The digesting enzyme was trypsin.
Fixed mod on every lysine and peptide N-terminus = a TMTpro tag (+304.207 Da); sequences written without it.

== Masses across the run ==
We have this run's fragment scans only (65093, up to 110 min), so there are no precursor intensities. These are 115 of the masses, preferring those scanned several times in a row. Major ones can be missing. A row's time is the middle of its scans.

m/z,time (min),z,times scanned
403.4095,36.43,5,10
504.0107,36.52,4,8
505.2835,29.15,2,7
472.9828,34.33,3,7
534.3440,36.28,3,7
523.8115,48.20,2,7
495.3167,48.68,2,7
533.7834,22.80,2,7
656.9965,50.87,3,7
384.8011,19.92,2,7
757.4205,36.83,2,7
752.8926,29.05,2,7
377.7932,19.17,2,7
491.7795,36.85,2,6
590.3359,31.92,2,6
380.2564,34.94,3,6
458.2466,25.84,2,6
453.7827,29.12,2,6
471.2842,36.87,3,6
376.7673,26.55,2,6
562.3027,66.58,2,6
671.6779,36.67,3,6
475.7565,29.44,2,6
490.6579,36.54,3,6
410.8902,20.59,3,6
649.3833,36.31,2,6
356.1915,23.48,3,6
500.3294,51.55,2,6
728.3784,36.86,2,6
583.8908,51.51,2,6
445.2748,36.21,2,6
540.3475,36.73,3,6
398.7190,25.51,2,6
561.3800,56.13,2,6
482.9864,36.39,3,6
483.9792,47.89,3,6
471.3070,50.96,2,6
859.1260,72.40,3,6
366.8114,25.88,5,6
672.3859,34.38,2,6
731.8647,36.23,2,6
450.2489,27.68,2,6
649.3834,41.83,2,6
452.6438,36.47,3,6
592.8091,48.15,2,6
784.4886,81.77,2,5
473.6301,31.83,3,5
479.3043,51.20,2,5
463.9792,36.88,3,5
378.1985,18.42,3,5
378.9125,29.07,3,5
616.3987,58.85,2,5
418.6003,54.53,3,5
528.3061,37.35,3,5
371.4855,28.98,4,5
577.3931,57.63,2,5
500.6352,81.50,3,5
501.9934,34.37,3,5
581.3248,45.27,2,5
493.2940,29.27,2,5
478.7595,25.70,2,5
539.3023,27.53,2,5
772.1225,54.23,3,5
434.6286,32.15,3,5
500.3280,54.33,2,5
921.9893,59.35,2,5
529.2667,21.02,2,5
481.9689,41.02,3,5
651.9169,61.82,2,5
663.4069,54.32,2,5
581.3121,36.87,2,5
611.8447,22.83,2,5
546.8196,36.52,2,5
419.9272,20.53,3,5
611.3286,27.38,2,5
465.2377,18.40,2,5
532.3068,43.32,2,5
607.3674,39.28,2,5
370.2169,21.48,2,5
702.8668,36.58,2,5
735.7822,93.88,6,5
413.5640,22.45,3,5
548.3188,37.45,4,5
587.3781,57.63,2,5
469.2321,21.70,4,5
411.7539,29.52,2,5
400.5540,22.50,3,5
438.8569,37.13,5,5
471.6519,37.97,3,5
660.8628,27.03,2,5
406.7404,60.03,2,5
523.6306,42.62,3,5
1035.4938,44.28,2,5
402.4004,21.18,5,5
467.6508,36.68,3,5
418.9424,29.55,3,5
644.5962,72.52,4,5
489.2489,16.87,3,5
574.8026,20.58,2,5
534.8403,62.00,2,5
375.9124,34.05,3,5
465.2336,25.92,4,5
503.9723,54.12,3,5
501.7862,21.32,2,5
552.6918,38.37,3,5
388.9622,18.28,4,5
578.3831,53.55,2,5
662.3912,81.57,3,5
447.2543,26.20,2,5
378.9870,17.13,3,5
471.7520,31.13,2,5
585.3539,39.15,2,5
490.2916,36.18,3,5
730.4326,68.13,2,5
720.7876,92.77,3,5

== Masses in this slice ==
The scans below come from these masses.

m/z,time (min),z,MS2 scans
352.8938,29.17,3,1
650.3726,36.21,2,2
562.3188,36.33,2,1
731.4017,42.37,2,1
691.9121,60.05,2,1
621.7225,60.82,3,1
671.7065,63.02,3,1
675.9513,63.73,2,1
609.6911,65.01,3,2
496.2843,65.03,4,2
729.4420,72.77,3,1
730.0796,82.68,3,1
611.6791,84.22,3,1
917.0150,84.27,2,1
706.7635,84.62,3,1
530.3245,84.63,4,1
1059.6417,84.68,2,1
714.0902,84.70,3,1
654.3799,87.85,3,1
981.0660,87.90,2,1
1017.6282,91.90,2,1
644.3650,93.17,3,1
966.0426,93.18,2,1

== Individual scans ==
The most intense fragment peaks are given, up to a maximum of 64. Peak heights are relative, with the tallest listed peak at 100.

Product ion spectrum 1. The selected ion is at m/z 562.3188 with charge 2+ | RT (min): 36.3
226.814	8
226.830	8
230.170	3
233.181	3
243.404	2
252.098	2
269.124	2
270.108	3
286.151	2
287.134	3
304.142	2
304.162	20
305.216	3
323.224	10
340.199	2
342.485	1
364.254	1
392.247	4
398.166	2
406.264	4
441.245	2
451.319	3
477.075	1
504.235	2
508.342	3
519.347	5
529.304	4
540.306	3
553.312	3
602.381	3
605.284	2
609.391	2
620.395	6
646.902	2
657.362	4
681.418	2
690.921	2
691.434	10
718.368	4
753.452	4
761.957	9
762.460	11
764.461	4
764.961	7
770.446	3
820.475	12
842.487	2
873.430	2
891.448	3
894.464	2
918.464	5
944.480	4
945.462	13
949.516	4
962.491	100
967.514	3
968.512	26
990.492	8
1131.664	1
Fragment ions: {"304.162": "y2 +ER", "504.235": "y4 +AE", "605.284": "y5 +T", "718.368": "y6 +L", "406.264": "b1 +T", "519.347": "b2 +L", "620.395": "b3 +T", "691.434": "b4 +A", "820.475": "b5 +E", "949.516": "b6 +E", "286.151": "y2-H2O", "287.134": "y2-NH3", "602.381": "b3-H2O", "553.312": "precursor-H2O++", "305.216": "intact tag"}
Candidates:
  TLTAEER (confident)

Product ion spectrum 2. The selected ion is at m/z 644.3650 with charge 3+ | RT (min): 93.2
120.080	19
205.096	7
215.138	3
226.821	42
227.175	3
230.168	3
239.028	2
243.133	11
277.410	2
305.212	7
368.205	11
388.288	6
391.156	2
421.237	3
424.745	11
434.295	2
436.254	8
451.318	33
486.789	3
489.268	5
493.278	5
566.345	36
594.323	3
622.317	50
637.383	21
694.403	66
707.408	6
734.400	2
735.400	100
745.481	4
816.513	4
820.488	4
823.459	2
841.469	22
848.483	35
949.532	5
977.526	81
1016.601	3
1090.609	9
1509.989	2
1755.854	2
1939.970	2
Fragment ions: {"451.318": "y1 +K", "566.345": "y2 +D", "637.383": "y3 +A", "694.403": "y4 +G", "841.469": "y5 +F", "421.237": "y5++", "436.254": "b1 +M", "493.278": "b2 +G", "622.317": "b3 +E", "735.400": "b4 +L", "848.483": "b5 +L", "977.526": "b6 +E", "1090.609": "b7 +I", "434.295": "y1-NH3", "823.459": "y5-H2O", "594.323": "a3", "707.408": "a4", "820.488": "a5", "949.532": "a6", "205.096": "internal-FG", "215.138": "internal-EL-CO", "227.175": "internal-LL", "243.133": "internal-EL", "120.080": "immonium F", "305.212": "intact tag"}
Candidates:
  MGELLEIFGADK (confident)

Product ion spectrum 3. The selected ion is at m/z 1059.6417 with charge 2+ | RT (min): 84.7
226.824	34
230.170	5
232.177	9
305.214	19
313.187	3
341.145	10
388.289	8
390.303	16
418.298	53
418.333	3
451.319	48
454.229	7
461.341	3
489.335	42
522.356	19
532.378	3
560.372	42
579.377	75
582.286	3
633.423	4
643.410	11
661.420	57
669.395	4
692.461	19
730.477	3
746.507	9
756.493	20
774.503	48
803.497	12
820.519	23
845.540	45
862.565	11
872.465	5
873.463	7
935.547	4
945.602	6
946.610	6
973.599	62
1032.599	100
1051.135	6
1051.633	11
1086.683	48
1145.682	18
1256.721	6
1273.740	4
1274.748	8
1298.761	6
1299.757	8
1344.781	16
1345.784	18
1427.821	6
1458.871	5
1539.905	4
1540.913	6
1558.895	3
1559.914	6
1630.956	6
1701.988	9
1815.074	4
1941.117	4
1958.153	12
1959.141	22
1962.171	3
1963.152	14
Fragment ions: {"451.319": "y1 +K", "522.356": "y2 +A", "579.377": "y3 +G", "692.461": "y4 +I", "820.519": "y5 +Q", "935.547": "y6 +D", "1032.599": "y7 +P", "1145.682": "y8 +L", "1273.740": "y9 +Q", "1344.781": "y10 +A", "418.298": "b1 +L", "489.335": "b2 +A", "560.372": "b3 +A", "661.420": "b4 +T", "774.503": "b5 +I", "845.540": "b6 +A", "973.599": "b7 +Q", "1086.683": "b8 +L", "1298.761": "b10 +PD", "1539.905": "b12 +QI", "803.497": "y5-NH3", "1256.721": "y9-NH3", "643.410": "b4-H2O", "756.493": "b5-H2O", "390.303": "a1", "461.341": "a2", "532.378": "a3", "633.423": "a4", "746.507": "a5", "945.602": "a7", "1051.135": "precursor-NH3++", "313.187": "internal-IAQ", "341.145": "internal-PDQ", "454.229": "internal-QLPD", "582.286": "internal-PDQIGA", "305.214": "intact tag", "946.610": "a7 13C", "1051.633": "precursor-NH3++ 13C", "1299.757": "b10 13C", "1345.784": "y10 13C", "1540.913": "b12 13C"}
Candidates:
  LAATIAQLPDQIGAK (confident)

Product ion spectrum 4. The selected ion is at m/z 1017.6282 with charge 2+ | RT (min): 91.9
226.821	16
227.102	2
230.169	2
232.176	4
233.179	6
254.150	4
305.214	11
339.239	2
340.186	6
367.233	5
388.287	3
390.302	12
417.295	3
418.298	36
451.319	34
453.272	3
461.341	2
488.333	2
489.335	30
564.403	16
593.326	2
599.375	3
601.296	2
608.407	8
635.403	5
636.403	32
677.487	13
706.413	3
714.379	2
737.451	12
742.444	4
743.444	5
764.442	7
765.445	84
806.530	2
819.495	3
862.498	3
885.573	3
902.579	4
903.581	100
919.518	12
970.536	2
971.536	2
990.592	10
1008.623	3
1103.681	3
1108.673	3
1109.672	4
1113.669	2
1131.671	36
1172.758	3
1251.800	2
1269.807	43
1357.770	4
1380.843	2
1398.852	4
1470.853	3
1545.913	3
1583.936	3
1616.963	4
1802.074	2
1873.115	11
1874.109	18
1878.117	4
Fragment ions: {"451.319": "y1 +K", "564.403": "y2 +L", "677.487": "y3 +L", "806.530": "y4 +E", "903.581": "y5 +P", "1172.758": "y8 +GVI", "1269.807": "y9 +P", "635.403": "y9++", "1398.852": "y10 +E", "1545.913": "y11 +F", "1616.963": "y12 +A", "418.298": "b1 +L", "489.335": "b2 +A", "636.403": "b3 +F", "765.445": "b4 +E", "862.498": "b5 +P", "919.518": "b6 +G", "1131.671": "b8 +VI", "1357.770": "b10 +PE", "1470.853": "b11 +L", "1583.936": "b12 +L", "885.573": "y5-H2O", "1251.800": "y9-H2O", "1380.843": "y10-H2O", "1113.669": "b8-H2O", "390.302": "a1", "461.341": "a2", "608.407": "a3", "737.451": "a4", "1103.681": "a8", "1008.623": "precursor-H2O++", "227.102": "internal-EP", "254.150": "internal-PGV", "340.186": "internal-IPE", "367.233": "internal-PGVI", "453.272": "internal-IPEL", "593.326": "internal-PGVIPE", "305.214": "intact tag"}
Candidates:
  LAFEPGVIPELLK (confident)

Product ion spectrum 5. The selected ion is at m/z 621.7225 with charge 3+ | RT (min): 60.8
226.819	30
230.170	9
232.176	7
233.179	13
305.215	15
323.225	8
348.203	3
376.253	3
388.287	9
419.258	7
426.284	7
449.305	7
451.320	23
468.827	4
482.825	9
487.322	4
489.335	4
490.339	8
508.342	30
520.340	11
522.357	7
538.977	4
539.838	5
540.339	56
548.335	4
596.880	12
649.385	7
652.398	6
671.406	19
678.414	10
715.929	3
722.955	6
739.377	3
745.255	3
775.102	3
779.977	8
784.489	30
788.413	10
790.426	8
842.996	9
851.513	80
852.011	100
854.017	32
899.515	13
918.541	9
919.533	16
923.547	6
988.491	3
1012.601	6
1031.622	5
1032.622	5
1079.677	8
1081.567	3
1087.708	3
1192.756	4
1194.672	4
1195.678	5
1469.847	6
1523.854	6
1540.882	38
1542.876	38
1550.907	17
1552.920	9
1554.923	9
Fragment ions: {"451.320": "y1 +K", "508.342": "y2 +G", "671.406": "y3 +Y", "784.489": "y4 +L", "899.515": "y5 +D", "1012.601": "y6 +L", "722.955": "y7++ +K", "419.258": "b1 +N", "426.284": "b2++ +K", "482.825": "b3++ +L", "1079.677": "b4 +D", "540.339": "b4++", "1192.756": "b5 +L", "596.880": "b5++", "678.414": "b6++ +Y", "305.215": "intact tag"}
Candidates:
  NKLDLYGK (tentative)
  NKLDIYGK (tentative)
The I/L forms fit the peaks equally well.

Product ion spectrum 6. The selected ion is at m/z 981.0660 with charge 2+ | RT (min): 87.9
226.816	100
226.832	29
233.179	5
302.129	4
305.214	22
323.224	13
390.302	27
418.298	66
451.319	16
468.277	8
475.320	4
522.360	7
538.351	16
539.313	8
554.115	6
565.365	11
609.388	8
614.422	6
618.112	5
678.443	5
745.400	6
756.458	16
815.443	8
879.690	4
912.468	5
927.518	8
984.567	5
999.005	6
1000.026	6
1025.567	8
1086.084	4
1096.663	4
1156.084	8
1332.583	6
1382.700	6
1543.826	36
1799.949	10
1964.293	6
Fragment ions: {"451.319": "y1 +K", "538.351": "y2 +S", "609.388": "y3 +A", "756.458": "y4 +F", "984.567": "y6 +EV", "1543.826": "y11", "418.298": "b1 +I", "614.422": "b3 +PV", "390.302": "a1", "305.214": "intact tag"}
Candidates:
  IPVTFDEVFASK (confident)

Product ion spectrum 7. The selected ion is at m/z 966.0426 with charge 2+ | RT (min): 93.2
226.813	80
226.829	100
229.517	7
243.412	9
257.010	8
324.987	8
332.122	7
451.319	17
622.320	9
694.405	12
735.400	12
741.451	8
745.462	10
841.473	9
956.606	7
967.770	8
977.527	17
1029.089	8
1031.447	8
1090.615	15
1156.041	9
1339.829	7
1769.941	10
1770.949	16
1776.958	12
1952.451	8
Same neutral mass as scan 2, at another charge and at about the same time. Recurring here: scan 2's b3, b4, b6, b7, y1, y4 and y5.
Fragment ions: {"451.319": "y1 +K", "694.405": "y4 +GAD", "841.473": "y5 +F", "622.320": "b3 +MGE", "735.400": "b4 +L", "977.527": "b6 +LE", "1090.615": "b7 +I"}
Candidates:
  MGELLEIFGADK (confident)

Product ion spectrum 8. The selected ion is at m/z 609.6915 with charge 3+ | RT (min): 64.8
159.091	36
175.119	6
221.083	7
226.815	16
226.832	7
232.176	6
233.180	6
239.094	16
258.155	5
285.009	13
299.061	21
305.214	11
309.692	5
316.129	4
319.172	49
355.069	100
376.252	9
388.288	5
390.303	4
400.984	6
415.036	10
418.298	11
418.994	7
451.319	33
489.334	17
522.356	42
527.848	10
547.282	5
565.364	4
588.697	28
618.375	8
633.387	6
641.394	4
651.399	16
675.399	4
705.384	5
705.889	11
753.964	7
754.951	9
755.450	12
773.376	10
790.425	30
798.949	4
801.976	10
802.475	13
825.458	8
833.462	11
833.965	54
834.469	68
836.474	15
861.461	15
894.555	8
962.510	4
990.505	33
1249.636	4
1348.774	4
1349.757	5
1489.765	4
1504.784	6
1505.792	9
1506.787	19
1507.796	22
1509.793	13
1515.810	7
Fragment ions: {"175.119": "y1 +R", "319.172": "y3 +GS", "547.282": "y5 +ID", "773.376": "y7 +PE", "705.384": "y10++ +FGK", "418.298": "b1 +L", "565.364": "b2 +F", "527.848": "b4++ +GK", "754.951": "b8++", "390.303": "a1", "305.214": "intact tag", "755.450": "b8++ 13C"}
Candidates:
  LFGKPEIDGSR (fairly confident)
Likely interfering peptide: ALEGDAEWEAK, 3+, precursor 609.66. Ions: y1 451.319, b2 489.334, y2 522.356, b3 618.375, y3 651.399, b4 675.399, b5 790.425, b6 861.461, b7 990.505

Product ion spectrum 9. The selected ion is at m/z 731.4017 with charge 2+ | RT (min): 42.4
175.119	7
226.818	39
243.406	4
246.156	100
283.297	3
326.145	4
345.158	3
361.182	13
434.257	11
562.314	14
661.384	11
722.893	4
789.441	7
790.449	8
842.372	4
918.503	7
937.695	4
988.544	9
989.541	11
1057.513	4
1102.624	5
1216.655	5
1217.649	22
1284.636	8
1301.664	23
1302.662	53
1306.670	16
Fragment ions: {"175.119": "y1 +R", "246.156": "y2 +A", "361.182": "y3 +N(+0.98)", "434.257": "b1 +E", "562.314": "b2 +Q", "661.384": "b3 +V", "789.441": "b4 +Q", "988.544": "b6 +QA", "1216.655": "b8 +LN(+0.98)", "722.893": "precursor-NH3++"}
Candidates:
  EQVQQALN(+0.98)AR (confident)

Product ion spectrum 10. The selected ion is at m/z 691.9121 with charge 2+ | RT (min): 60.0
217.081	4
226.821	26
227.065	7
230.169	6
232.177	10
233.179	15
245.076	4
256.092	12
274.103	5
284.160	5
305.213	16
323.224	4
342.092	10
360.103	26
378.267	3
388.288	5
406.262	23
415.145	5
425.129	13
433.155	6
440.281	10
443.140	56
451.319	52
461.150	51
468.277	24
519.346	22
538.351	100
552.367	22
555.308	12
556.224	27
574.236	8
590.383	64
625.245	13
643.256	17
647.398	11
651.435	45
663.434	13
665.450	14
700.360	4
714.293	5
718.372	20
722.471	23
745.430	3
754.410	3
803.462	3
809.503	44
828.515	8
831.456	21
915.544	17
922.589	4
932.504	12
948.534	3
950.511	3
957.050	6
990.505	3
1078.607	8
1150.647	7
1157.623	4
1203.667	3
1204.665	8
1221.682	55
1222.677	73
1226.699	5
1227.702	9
Fragment ions: no assignments
Candidates: none found

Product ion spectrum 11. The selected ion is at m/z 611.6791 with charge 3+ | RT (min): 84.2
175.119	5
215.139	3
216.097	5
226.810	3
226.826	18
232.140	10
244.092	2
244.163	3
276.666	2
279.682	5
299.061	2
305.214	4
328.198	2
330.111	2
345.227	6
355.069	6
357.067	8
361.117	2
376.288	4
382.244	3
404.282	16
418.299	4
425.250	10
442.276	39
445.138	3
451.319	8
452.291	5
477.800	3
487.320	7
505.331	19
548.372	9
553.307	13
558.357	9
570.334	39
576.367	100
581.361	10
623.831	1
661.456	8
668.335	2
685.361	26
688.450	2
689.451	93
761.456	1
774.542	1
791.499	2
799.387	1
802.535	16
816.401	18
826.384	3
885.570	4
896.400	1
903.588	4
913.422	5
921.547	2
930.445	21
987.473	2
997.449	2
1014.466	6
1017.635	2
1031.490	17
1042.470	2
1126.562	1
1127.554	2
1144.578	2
Fragment ions: {"175.119": "y1 +R", "232.140": "y2 +G", "345.227": "y3 +L", "442.276": "y4 +P", "570.334": "y5 +Q", "685.361": "y6 +D", "816.401": "y7 +M", "930.445": "y8 +N", "1031.490": "y9 +T", "1144.578": "y10 +L", "404.282": "b1 +V", "505.331": "b2 +T", "576.367": "b3 +A", "689.451": "b4 +L", "802.535": "b5 +L", "903.588": "b6 +T", "328.198": "y3-NH3", "425.250": "y4-NH3", "553.307": "y5-NH3", "668.335": "y6-NH3", "913.422": "y8-NH3", "1014.466": "y9-NH3", "1126.562": "y10-H2O", "1127.554": "y10-NH3", "487.320": "b2-H2O", "558.357": "b3-H2O", "885.570": "b6-H2O", "376.288": "a1", "548.372": "a3", "661.456": "a4", "774.542": "a5", "215.139": "internal-LT", "216.097": "internal-TN", "244.092": "internal-DQ", "361.117": "internal-NMD", "305.214": "intact tag"}
Candidates:
  VTALLTNMDQPLGR (confident)

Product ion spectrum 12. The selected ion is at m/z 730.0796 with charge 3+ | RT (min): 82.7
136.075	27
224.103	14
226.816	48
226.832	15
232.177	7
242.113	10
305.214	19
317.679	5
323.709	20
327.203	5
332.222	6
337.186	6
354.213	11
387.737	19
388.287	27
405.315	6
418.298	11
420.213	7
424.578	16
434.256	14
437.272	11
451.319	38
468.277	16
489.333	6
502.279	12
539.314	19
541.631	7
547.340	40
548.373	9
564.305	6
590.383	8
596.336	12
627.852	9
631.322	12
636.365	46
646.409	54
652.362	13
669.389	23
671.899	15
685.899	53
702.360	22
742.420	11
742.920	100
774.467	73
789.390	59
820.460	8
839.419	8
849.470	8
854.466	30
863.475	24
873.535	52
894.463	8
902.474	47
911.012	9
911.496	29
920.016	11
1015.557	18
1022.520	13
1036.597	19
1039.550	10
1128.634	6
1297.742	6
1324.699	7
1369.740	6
Fragment ions: {"451.319": "y1 +K", "669.389": "y2 +W(+31.99)", "911.496": "y4 +NQ", "1039.550": "y5 +Q", "434.256": "b1 +E", "547.340": "b2 +L", "646.409": "b3 +V", "774.467": "b4 +Q", "873.535": "b5 +V", "1036.597": "b6 +Y", "652.362": "y2-NH3", "894.463": "y4-NH3", "1022.520": "y5-NH3", "327.203": "internal-VQV", "136.075": "immonium Y", "305.214": "intact tag"}
Candidates:
  ELVQVYLQNQW(+31.99)K (fairly confident)

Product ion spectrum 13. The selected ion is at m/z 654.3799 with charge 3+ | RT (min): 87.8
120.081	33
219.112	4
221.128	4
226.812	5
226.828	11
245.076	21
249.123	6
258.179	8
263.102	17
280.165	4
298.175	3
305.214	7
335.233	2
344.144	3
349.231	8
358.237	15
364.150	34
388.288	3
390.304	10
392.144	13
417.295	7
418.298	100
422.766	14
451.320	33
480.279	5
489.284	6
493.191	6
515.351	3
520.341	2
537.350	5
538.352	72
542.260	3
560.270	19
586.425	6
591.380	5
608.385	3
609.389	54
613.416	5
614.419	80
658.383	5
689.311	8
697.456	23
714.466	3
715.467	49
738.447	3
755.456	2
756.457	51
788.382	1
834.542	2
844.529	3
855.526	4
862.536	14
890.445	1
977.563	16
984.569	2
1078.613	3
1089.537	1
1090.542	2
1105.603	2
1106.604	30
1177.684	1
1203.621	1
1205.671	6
The same neutral mass as scan 6, in a different charge state and at about the same time. The peaks in common include scan 6's b1, b3, y1, y2, y3, y4 and y6.
Fragment ions: {"451.320": "y1 +K", "538.352": "y2 +S", "609.389": "y3 +A", "756.457": "y4 +F", "855.526": "y5 +V", "984.569": "y6 +E", "418.298": "b1 +I", "515.351": "b2 +P", "614.419": "b3 +V", "715.467": "b4 +T", "862.536": "b5 +F", "977.563": "b6 +D", "1106.604": "b7 +E", "1205.671": "b8 +V", "520.341": "y2-H2O", "591.380": "y3-H2O", "738.447": "y4-H2O", "697.456": "b4-H2O", "844.529": "b5-H2O", "390.304": "a1", "586.425": "a3", "834.542": "a5", "1078.613": "a7", "1177.684": "a8", "219.112": "internal-FA", "221.128": "internal-TF-CO", "245.076": "internal-DE", "249.123": "internal-TF", "263.102": "internal-FD", "280.165": "internal-PVT-H2O", "298.175": "internal-PVT", "344.144": "internal-DEV", "364.150": "internal-TFD", "392.144": "internal-FDE", "493.191": "internal-TFDE", "560.270": "internal-PVTFD", "689.311": "internal-PVTFDE", "120.081": "immonium F", "305.214": "intact tag"}
Candidates:
  IPVTFDEVFASK (confident)

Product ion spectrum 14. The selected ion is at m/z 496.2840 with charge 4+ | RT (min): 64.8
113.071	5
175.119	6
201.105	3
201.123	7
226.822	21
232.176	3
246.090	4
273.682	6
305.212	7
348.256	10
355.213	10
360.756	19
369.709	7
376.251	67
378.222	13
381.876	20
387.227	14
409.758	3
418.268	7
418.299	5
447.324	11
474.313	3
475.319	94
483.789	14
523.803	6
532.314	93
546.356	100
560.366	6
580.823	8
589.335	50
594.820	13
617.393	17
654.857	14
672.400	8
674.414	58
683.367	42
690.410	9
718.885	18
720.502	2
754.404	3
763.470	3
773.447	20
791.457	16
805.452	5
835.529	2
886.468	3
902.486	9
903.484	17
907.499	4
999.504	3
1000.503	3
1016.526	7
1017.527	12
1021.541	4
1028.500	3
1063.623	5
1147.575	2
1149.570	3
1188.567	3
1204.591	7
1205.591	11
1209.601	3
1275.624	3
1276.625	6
Fragment ions: {"175.119": "y1 +R", "720.502": "y3 +LK", "360.756": "y3++", "835.529": "y4 +D", "418.268": "y4++", "483.789": "y5++ +M", "1063.623": "y6 +P", "532.314": "y6++", "355.213": "y6+++", "589.335": "y7++ +N", "654.857": "y8++ +M", "683.367": "y9++ +G", "718.885": "y10++ +A", "754.404": "y11++ +A", "376.251": "b1 +A", "475.319": "b2 +V", "546.356": "b3 +A", "617.393": "b4 +A", "674.414": "b5 +G", "805.452": "b6 +M", "409.758": "y4-NH3++", "523.803": "y6-NH3++", "580.823": "y7-NH3++", "348.256": "a1", "447.324": "a2", "246.090": "internal-MN", "305.212": "intact tag"}
Candidates:
  AVAAGMNPMDLKR (confident)

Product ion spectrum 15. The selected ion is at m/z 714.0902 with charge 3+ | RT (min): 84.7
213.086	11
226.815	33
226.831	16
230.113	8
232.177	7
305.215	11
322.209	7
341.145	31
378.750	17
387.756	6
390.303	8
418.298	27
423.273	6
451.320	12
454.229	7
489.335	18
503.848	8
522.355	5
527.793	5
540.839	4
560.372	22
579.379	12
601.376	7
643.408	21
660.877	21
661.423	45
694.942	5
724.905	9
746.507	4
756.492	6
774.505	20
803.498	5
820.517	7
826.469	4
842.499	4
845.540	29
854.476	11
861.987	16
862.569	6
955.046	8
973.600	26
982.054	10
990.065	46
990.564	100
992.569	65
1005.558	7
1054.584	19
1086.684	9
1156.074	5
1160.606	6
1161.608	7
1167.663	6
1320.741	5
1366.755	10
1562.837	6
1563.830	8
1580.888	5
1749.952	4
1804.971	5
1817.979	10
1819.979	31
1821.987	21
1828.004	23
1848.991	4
Compared with scan 3, the neutral mass is about 21.98 Da heavier. Recurring here: scan 3's b5, b6, b7, b8, y1, y2, y3 and y5. Moved by the same mass: scan 3's b10 to 1320.741, y7 to 1054.584, y8 to 1167.663, y10 to 1366.755.
Fragment ions: {"451.320": "y1 +K", "522.355": "y2 +A", "579.379": "y3 +G", "820.517": "y5 +QI", "1054.584": "y7 +PD(+21.98)", "527.793": "y7++", "1167.663": "y8 +L", "1366.755": "y10 +AQ", "1580.888": "y12 +TI", "826.469": "y13++ +A", "861.987": "y14++ +A", "418.298": "b1 +L", "489.335": "b2 +A", "560.372": "b3 +A", "661.423": "b4 +T", "774.505": "b5 +I", "845.540": "b6 +A", "973.600": "b7 +Q", "1086.684": "b8 +L", "1320.741": "b10 +PD(+21.98)", "803.498": "y5-NH3", "643.408": "b4-H2O", "756.492": "b5-H2O", "390.303": "a1", "746.507": "a5", "305.215": "intact tag"}
Candidates:
  LAATIAQLPDQIGAK with a sodium ion in place of a proton (+21.982 Da); the site is not settled (fairly confident)

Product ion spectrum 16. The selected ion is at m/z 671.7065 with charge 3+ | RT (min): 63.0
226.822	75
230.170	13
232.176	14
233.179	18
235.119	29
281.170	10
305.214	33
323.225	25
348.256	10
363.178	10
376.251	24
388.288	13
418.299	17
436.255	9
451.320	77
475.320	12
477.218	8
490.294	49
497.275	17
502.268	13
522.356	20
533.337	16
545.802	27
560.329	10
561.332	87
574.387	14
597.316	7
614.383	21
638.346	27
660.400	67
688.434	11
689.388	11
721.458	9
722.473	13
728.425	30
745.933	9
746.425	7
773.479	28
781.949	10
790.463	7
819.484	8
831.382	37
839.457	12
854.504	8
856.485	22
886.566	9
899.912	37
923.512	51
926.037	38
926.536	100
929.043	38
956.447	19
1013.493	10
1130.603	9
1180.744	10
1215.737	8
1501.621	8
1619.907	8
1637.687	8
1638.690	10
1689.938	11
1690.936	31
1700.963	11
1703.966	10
Fragment ions: {"451.320": "y1 +K", "614.383": "y2 +Y", "728.425": "y3 +N", "856.485": "y4 +Q", "497.275": "y5++ +H", "545.802": "y6++ +P", "418.299": "b1 +I", "475.320": "b2 +G", "574.387": "b3 +V", "721.458": "b4 +F", "923.512": "b6 +SD", "839.457": "y4-NH3", "363.178": "internal-PHQ", "477.218": "internal-PHQN", "305.214": "intact tag"}
Candidates:
  IGVFSDPHQNYK (confident)

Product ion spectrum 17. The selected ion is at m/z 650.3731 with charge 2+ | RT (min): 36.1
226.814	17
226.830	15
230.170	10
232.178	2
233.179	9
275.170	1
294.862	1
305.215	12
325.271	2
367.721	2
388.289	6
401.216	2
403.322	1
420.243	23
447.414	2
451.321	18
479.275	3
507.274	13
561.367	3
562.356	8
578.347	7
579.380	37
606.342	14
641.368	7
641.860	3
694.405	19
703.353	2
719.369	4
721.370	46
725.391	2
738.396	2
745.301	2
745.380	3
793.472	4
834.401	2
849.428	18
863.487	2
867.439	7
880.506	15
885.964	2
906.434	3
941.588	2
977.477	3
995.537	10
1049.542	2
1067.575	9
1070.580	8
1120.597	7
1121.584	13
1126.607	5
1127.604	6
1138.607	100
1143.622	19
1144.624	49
Fragment ions: no assignments
Candidates: unidentified

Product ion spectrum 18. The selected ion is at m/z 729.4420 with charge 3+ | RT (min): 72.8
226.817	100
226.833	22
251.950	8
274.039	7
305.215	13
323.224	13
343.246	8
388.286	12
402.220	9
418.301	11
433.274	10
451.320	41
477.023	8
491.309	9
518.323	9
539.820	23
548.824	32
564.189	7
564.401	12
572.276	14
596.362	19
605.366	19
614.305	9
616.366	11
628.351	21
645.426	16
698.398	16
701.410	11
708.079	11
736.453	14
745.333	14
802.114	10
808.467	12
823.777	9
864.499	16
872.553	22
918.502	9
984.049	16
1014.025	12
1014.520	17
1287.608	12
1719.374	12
Fragment ions: {"451.320": "y1 +K", "564.401": "y2 +L", "736.453": "y4 +GD", "864.499": "y5 +Q", "433.274": "b1 +Q", "645.426": "b3 +LV", "872.553": "b5 +LN", "548.824": "b7++ +HS", "605.366": "b8++ +L", "539.820": "b7-H2O++", "596.362": "b8-H2O++", "305.215": "intact tag"}
Candidates:
  QLVLNHSLIQGDLK (confident)

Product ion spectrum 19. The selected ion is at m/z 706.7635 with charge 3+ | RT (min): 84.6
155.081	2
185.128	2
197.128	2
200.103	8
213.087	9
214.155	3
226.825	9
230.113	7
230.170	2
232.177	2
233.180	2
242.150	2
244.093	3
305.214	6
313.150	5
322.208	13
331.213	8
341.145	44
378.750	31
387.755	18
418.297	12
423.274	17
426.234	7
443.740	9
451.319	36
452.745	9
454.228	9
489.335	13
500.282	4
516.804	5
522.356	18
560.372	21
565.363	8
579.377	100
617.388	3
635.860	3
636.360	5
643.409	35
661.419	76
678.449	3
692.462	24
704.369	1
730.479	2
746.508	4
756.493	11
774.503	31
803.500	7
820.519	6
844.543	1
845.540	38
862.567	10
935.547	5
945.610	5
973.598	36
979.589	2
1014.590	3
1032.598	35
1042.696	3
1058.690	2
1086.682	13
Same neutral mass as scan 3, at another charge and at about the same time. Shared peaks include that scan's b8, y1, y2, y3, y4, y5, y6 and y7.
Fragment ions: {"451.319": "y1 +K", "522.356": "y2 +A", "579.377": "y3 +G", "692.462": "y4 +I", "820.519": "y5 +Q", "935.547": "y6 +D", "1032.598": "y7 +P", "516.804": "y7++", "418.297": "b1 +L", "489.335": "b2 +A", "560.372": "b3 +A", "661.419": "b4 +T", "774.503": "b5 +I", "845.540": "b6 +A", "973.598": "b7 +Q", "1086.682": "b8 +L", "803.500": "y5-NH3", "1014.590": "y7-H2O", "643.409": "b4-H2O", "756.493": "b5-H2O", "746.508": "a5", "945.610": "a7", "1058.690": "a8", "185.128": "internal-IA", "200.103": "internal-AQ", "213.087": "internal-PD", "214.155": "internal-QL-CO", "242.150": "internal-QL", "244.093": "internal-DQ", "341.145": "internal-PDQ", "454.228": "internal-QLPD", "305.214": "intact tag"}
Candidates:
  LAATIAQLPDQIGAK (confident)

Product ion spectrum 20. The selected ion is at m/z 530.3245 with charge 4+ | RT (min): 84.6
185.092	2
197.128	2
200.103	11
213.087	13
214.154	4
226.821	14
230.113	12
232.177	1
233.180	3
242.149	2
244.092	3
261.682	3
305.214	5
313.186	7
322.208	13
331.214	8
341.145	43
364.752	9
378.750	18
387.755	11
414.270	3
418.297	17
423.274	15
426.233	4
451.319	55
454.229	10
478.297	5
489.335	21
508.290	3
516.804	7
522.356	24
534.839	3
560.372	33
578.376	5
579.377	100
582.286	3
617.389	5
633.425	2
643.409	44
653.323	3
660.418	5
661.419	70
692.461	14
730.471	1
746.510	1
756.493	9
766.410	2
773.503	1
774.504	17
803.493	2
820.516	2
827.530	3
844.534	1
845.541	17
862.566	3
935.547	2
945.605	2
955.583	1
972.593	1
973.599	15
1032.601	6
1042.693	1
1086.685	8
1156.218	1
Same neutral mass as scan 3, in a different charge state and at about the same time. Shared peaks include that scan's b8, y1, y2, y3, y4, y5, y6 and y7.
Fragment ions: {"451.319": "y1 +K", "522.356": "y2 +A", "261.682": "y2++", "579.377": "y3 +G", "692.461": "y4 +I", "820.516": "y5 +Q", "935.547": "y6 +D", "1032.601": "y7 +P", "516.804": "y7++", "418.297": "b1 +L", "489.335": "b2 +A", "560.372": "b3 +A", "661.419": "b4 +T", "774.504": "b5 +I", "845.541": "b6 +A", "973.599": "b7 +Q", "1086.685": "b8 +L", "803.493": "y5-NH3", "508.290": "y7-NH3++", "643.409": "b4-H2O", "756.493": "b5-H2O", "827.530": "b6-H2O", "955.583": "b7-H2O", "633.425": "a4", "746.510": "a5", "945.605": "a7", "185.092": "internal-PD-CO", "200.103": "internal-AQ", "213.087": "internal-PD", "214.154": "internal-QL-CO", "242.149": "internal-QL", "244.092": "internal-DQ", "313.186": "internal-IAQ", "341.145": "internal-PDQ", "454.229": "internal-QLPD", "582.286": "internal-PDQIGA", "305.214": "intact tag"}
Candidates:
  LAATIAQLPDQIGAK (confident)

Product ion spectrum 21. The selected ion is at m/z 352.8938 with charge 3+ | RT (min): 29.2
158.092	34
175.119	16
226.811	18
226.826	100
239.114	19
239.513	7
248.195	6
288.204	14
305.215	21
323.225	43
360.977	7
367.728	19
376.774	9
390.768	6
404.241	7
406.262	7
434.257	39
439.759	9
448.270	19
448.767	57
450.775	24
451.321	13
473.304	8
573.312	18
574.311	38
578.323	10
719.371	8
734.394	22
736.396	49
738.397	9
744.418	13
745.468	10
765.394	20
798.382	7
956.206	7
Fragment ions: no assignments
Candidates: no peptide assigned

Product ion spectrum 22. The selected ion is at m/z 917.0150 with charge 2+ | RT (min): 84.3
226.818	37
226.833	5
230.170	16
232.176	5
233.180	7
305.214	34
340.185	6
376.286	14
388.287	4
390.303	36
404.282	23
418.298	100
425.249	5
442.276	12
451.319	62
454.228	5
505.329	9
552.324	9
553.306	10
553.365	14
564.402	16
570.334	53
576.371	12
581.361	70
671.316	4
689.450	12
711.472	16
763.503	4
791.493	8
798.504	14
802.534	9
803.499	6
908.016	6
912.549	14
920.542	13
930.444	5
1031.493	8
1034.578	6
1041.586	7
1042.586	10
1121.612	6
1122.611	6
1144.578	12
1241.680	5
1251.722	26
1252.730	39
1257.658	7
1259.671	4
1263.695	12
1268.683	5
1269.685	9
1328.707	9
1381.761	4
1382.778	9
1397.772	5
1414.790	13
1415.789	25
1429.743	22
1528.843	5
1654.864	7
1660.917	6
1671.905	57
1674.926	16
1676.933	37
Same neutral mass as scan 11, at another charge and at about the same time. The peaks in common include that scan's b3, b4, b5, y4, y5, y8, y9 and y10.
Fragment ions: {"442.276": "y4", "570.334": "y5 +Q", "930.444": "y8 +NMD", "1031.493": "y9 +T", "1144.578": "y10 +L", "1257.658": "y11 +L", "1328.707": "y12 +A", "1429.743": "y13 +T", "404.282": "b1 +V", "505.329": "b2 +T", "576.371": "b3 +A", "689.450": "b4 +L", "802.534": "b5 +L", "1263.695": "b9", "425.249": "y4-NH3", "553.306": "y5-NH3", "376.286": "a1", "908.016": "precursor-H2O++", "454.228": "internal-DQPL", "305.214": "intact tag"}
Candidates:
  VTALLTNMDQPLGR (confident)

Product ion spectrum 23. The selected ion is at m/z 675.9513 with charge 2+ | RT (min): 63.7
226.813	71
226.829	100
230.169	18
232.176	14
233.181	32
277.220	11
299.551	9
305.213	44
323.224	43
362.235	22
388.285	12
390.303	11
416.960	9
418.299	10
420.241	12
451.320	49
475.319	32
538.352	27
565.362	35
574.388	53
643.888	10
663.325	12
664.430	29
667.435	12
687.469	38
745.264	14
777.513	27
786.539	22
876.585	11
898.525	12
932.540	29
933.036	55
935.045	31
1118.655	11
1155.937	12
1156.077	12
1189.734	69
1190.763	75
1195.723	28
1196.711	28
Fragment ions: {"451.320": "y1 +K", "565.362": "y2 +N", "664.430": "y3 +V", "777.513": "y4 +I", "876.585": "y5 +V", "362.235": "b1 +G", "475.319": "b2 +I", "574.388": "b3 +V", "687.469": "b4 +I", "786.539": "b5 +V", "667.435": "precursor-NH3++", "305.213": "intact tag"}
Candidates:
  GIVIVNK (confident)

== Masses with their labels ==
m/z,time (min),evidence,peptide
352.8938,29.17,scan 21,unknown
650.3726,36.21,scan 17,unknown
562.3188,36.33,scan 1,TLTAEER
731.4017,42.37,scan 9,EQVQQALN(+0.98)AR
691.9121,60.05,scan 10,unknown
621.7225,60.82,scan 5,NKLDLYGK (I or L uncertain)
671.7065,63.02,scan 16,IGVFSDPHQNYK
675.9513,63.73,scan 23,GIVIVNK
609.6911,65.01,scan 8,LFGKPEIDGSR
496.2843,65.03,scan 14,AVAAGMNPMDLKR
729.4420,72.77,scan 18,QLVLNHSLIQGDLK
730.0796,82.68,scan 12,ELVQVYLQNQW(+31.99)K
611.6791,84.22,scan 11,VTALLTNMDQPLGR
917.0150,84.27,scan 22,VTALLTNMDQPLGR
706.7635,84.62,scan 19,LAATIAQLPDQIGAK
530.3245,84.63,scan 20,LAATIAQLPDQIGAK
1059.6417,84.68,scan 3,LAATIAQLPDQIGAK
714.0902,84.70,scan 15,LAATIAQLPDQIGAK with a sodium ion in place of a proton (+21.982 Da) (unlocalised)
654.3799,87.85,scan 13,IPVTFDEVFASK
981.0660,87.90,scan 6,IPVTFDEVFASK
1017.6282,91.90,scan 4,LAFEPGVIPELLK
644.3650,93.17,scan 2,MGELLEIFGADK
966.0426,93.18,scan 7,MGELLEIFGADK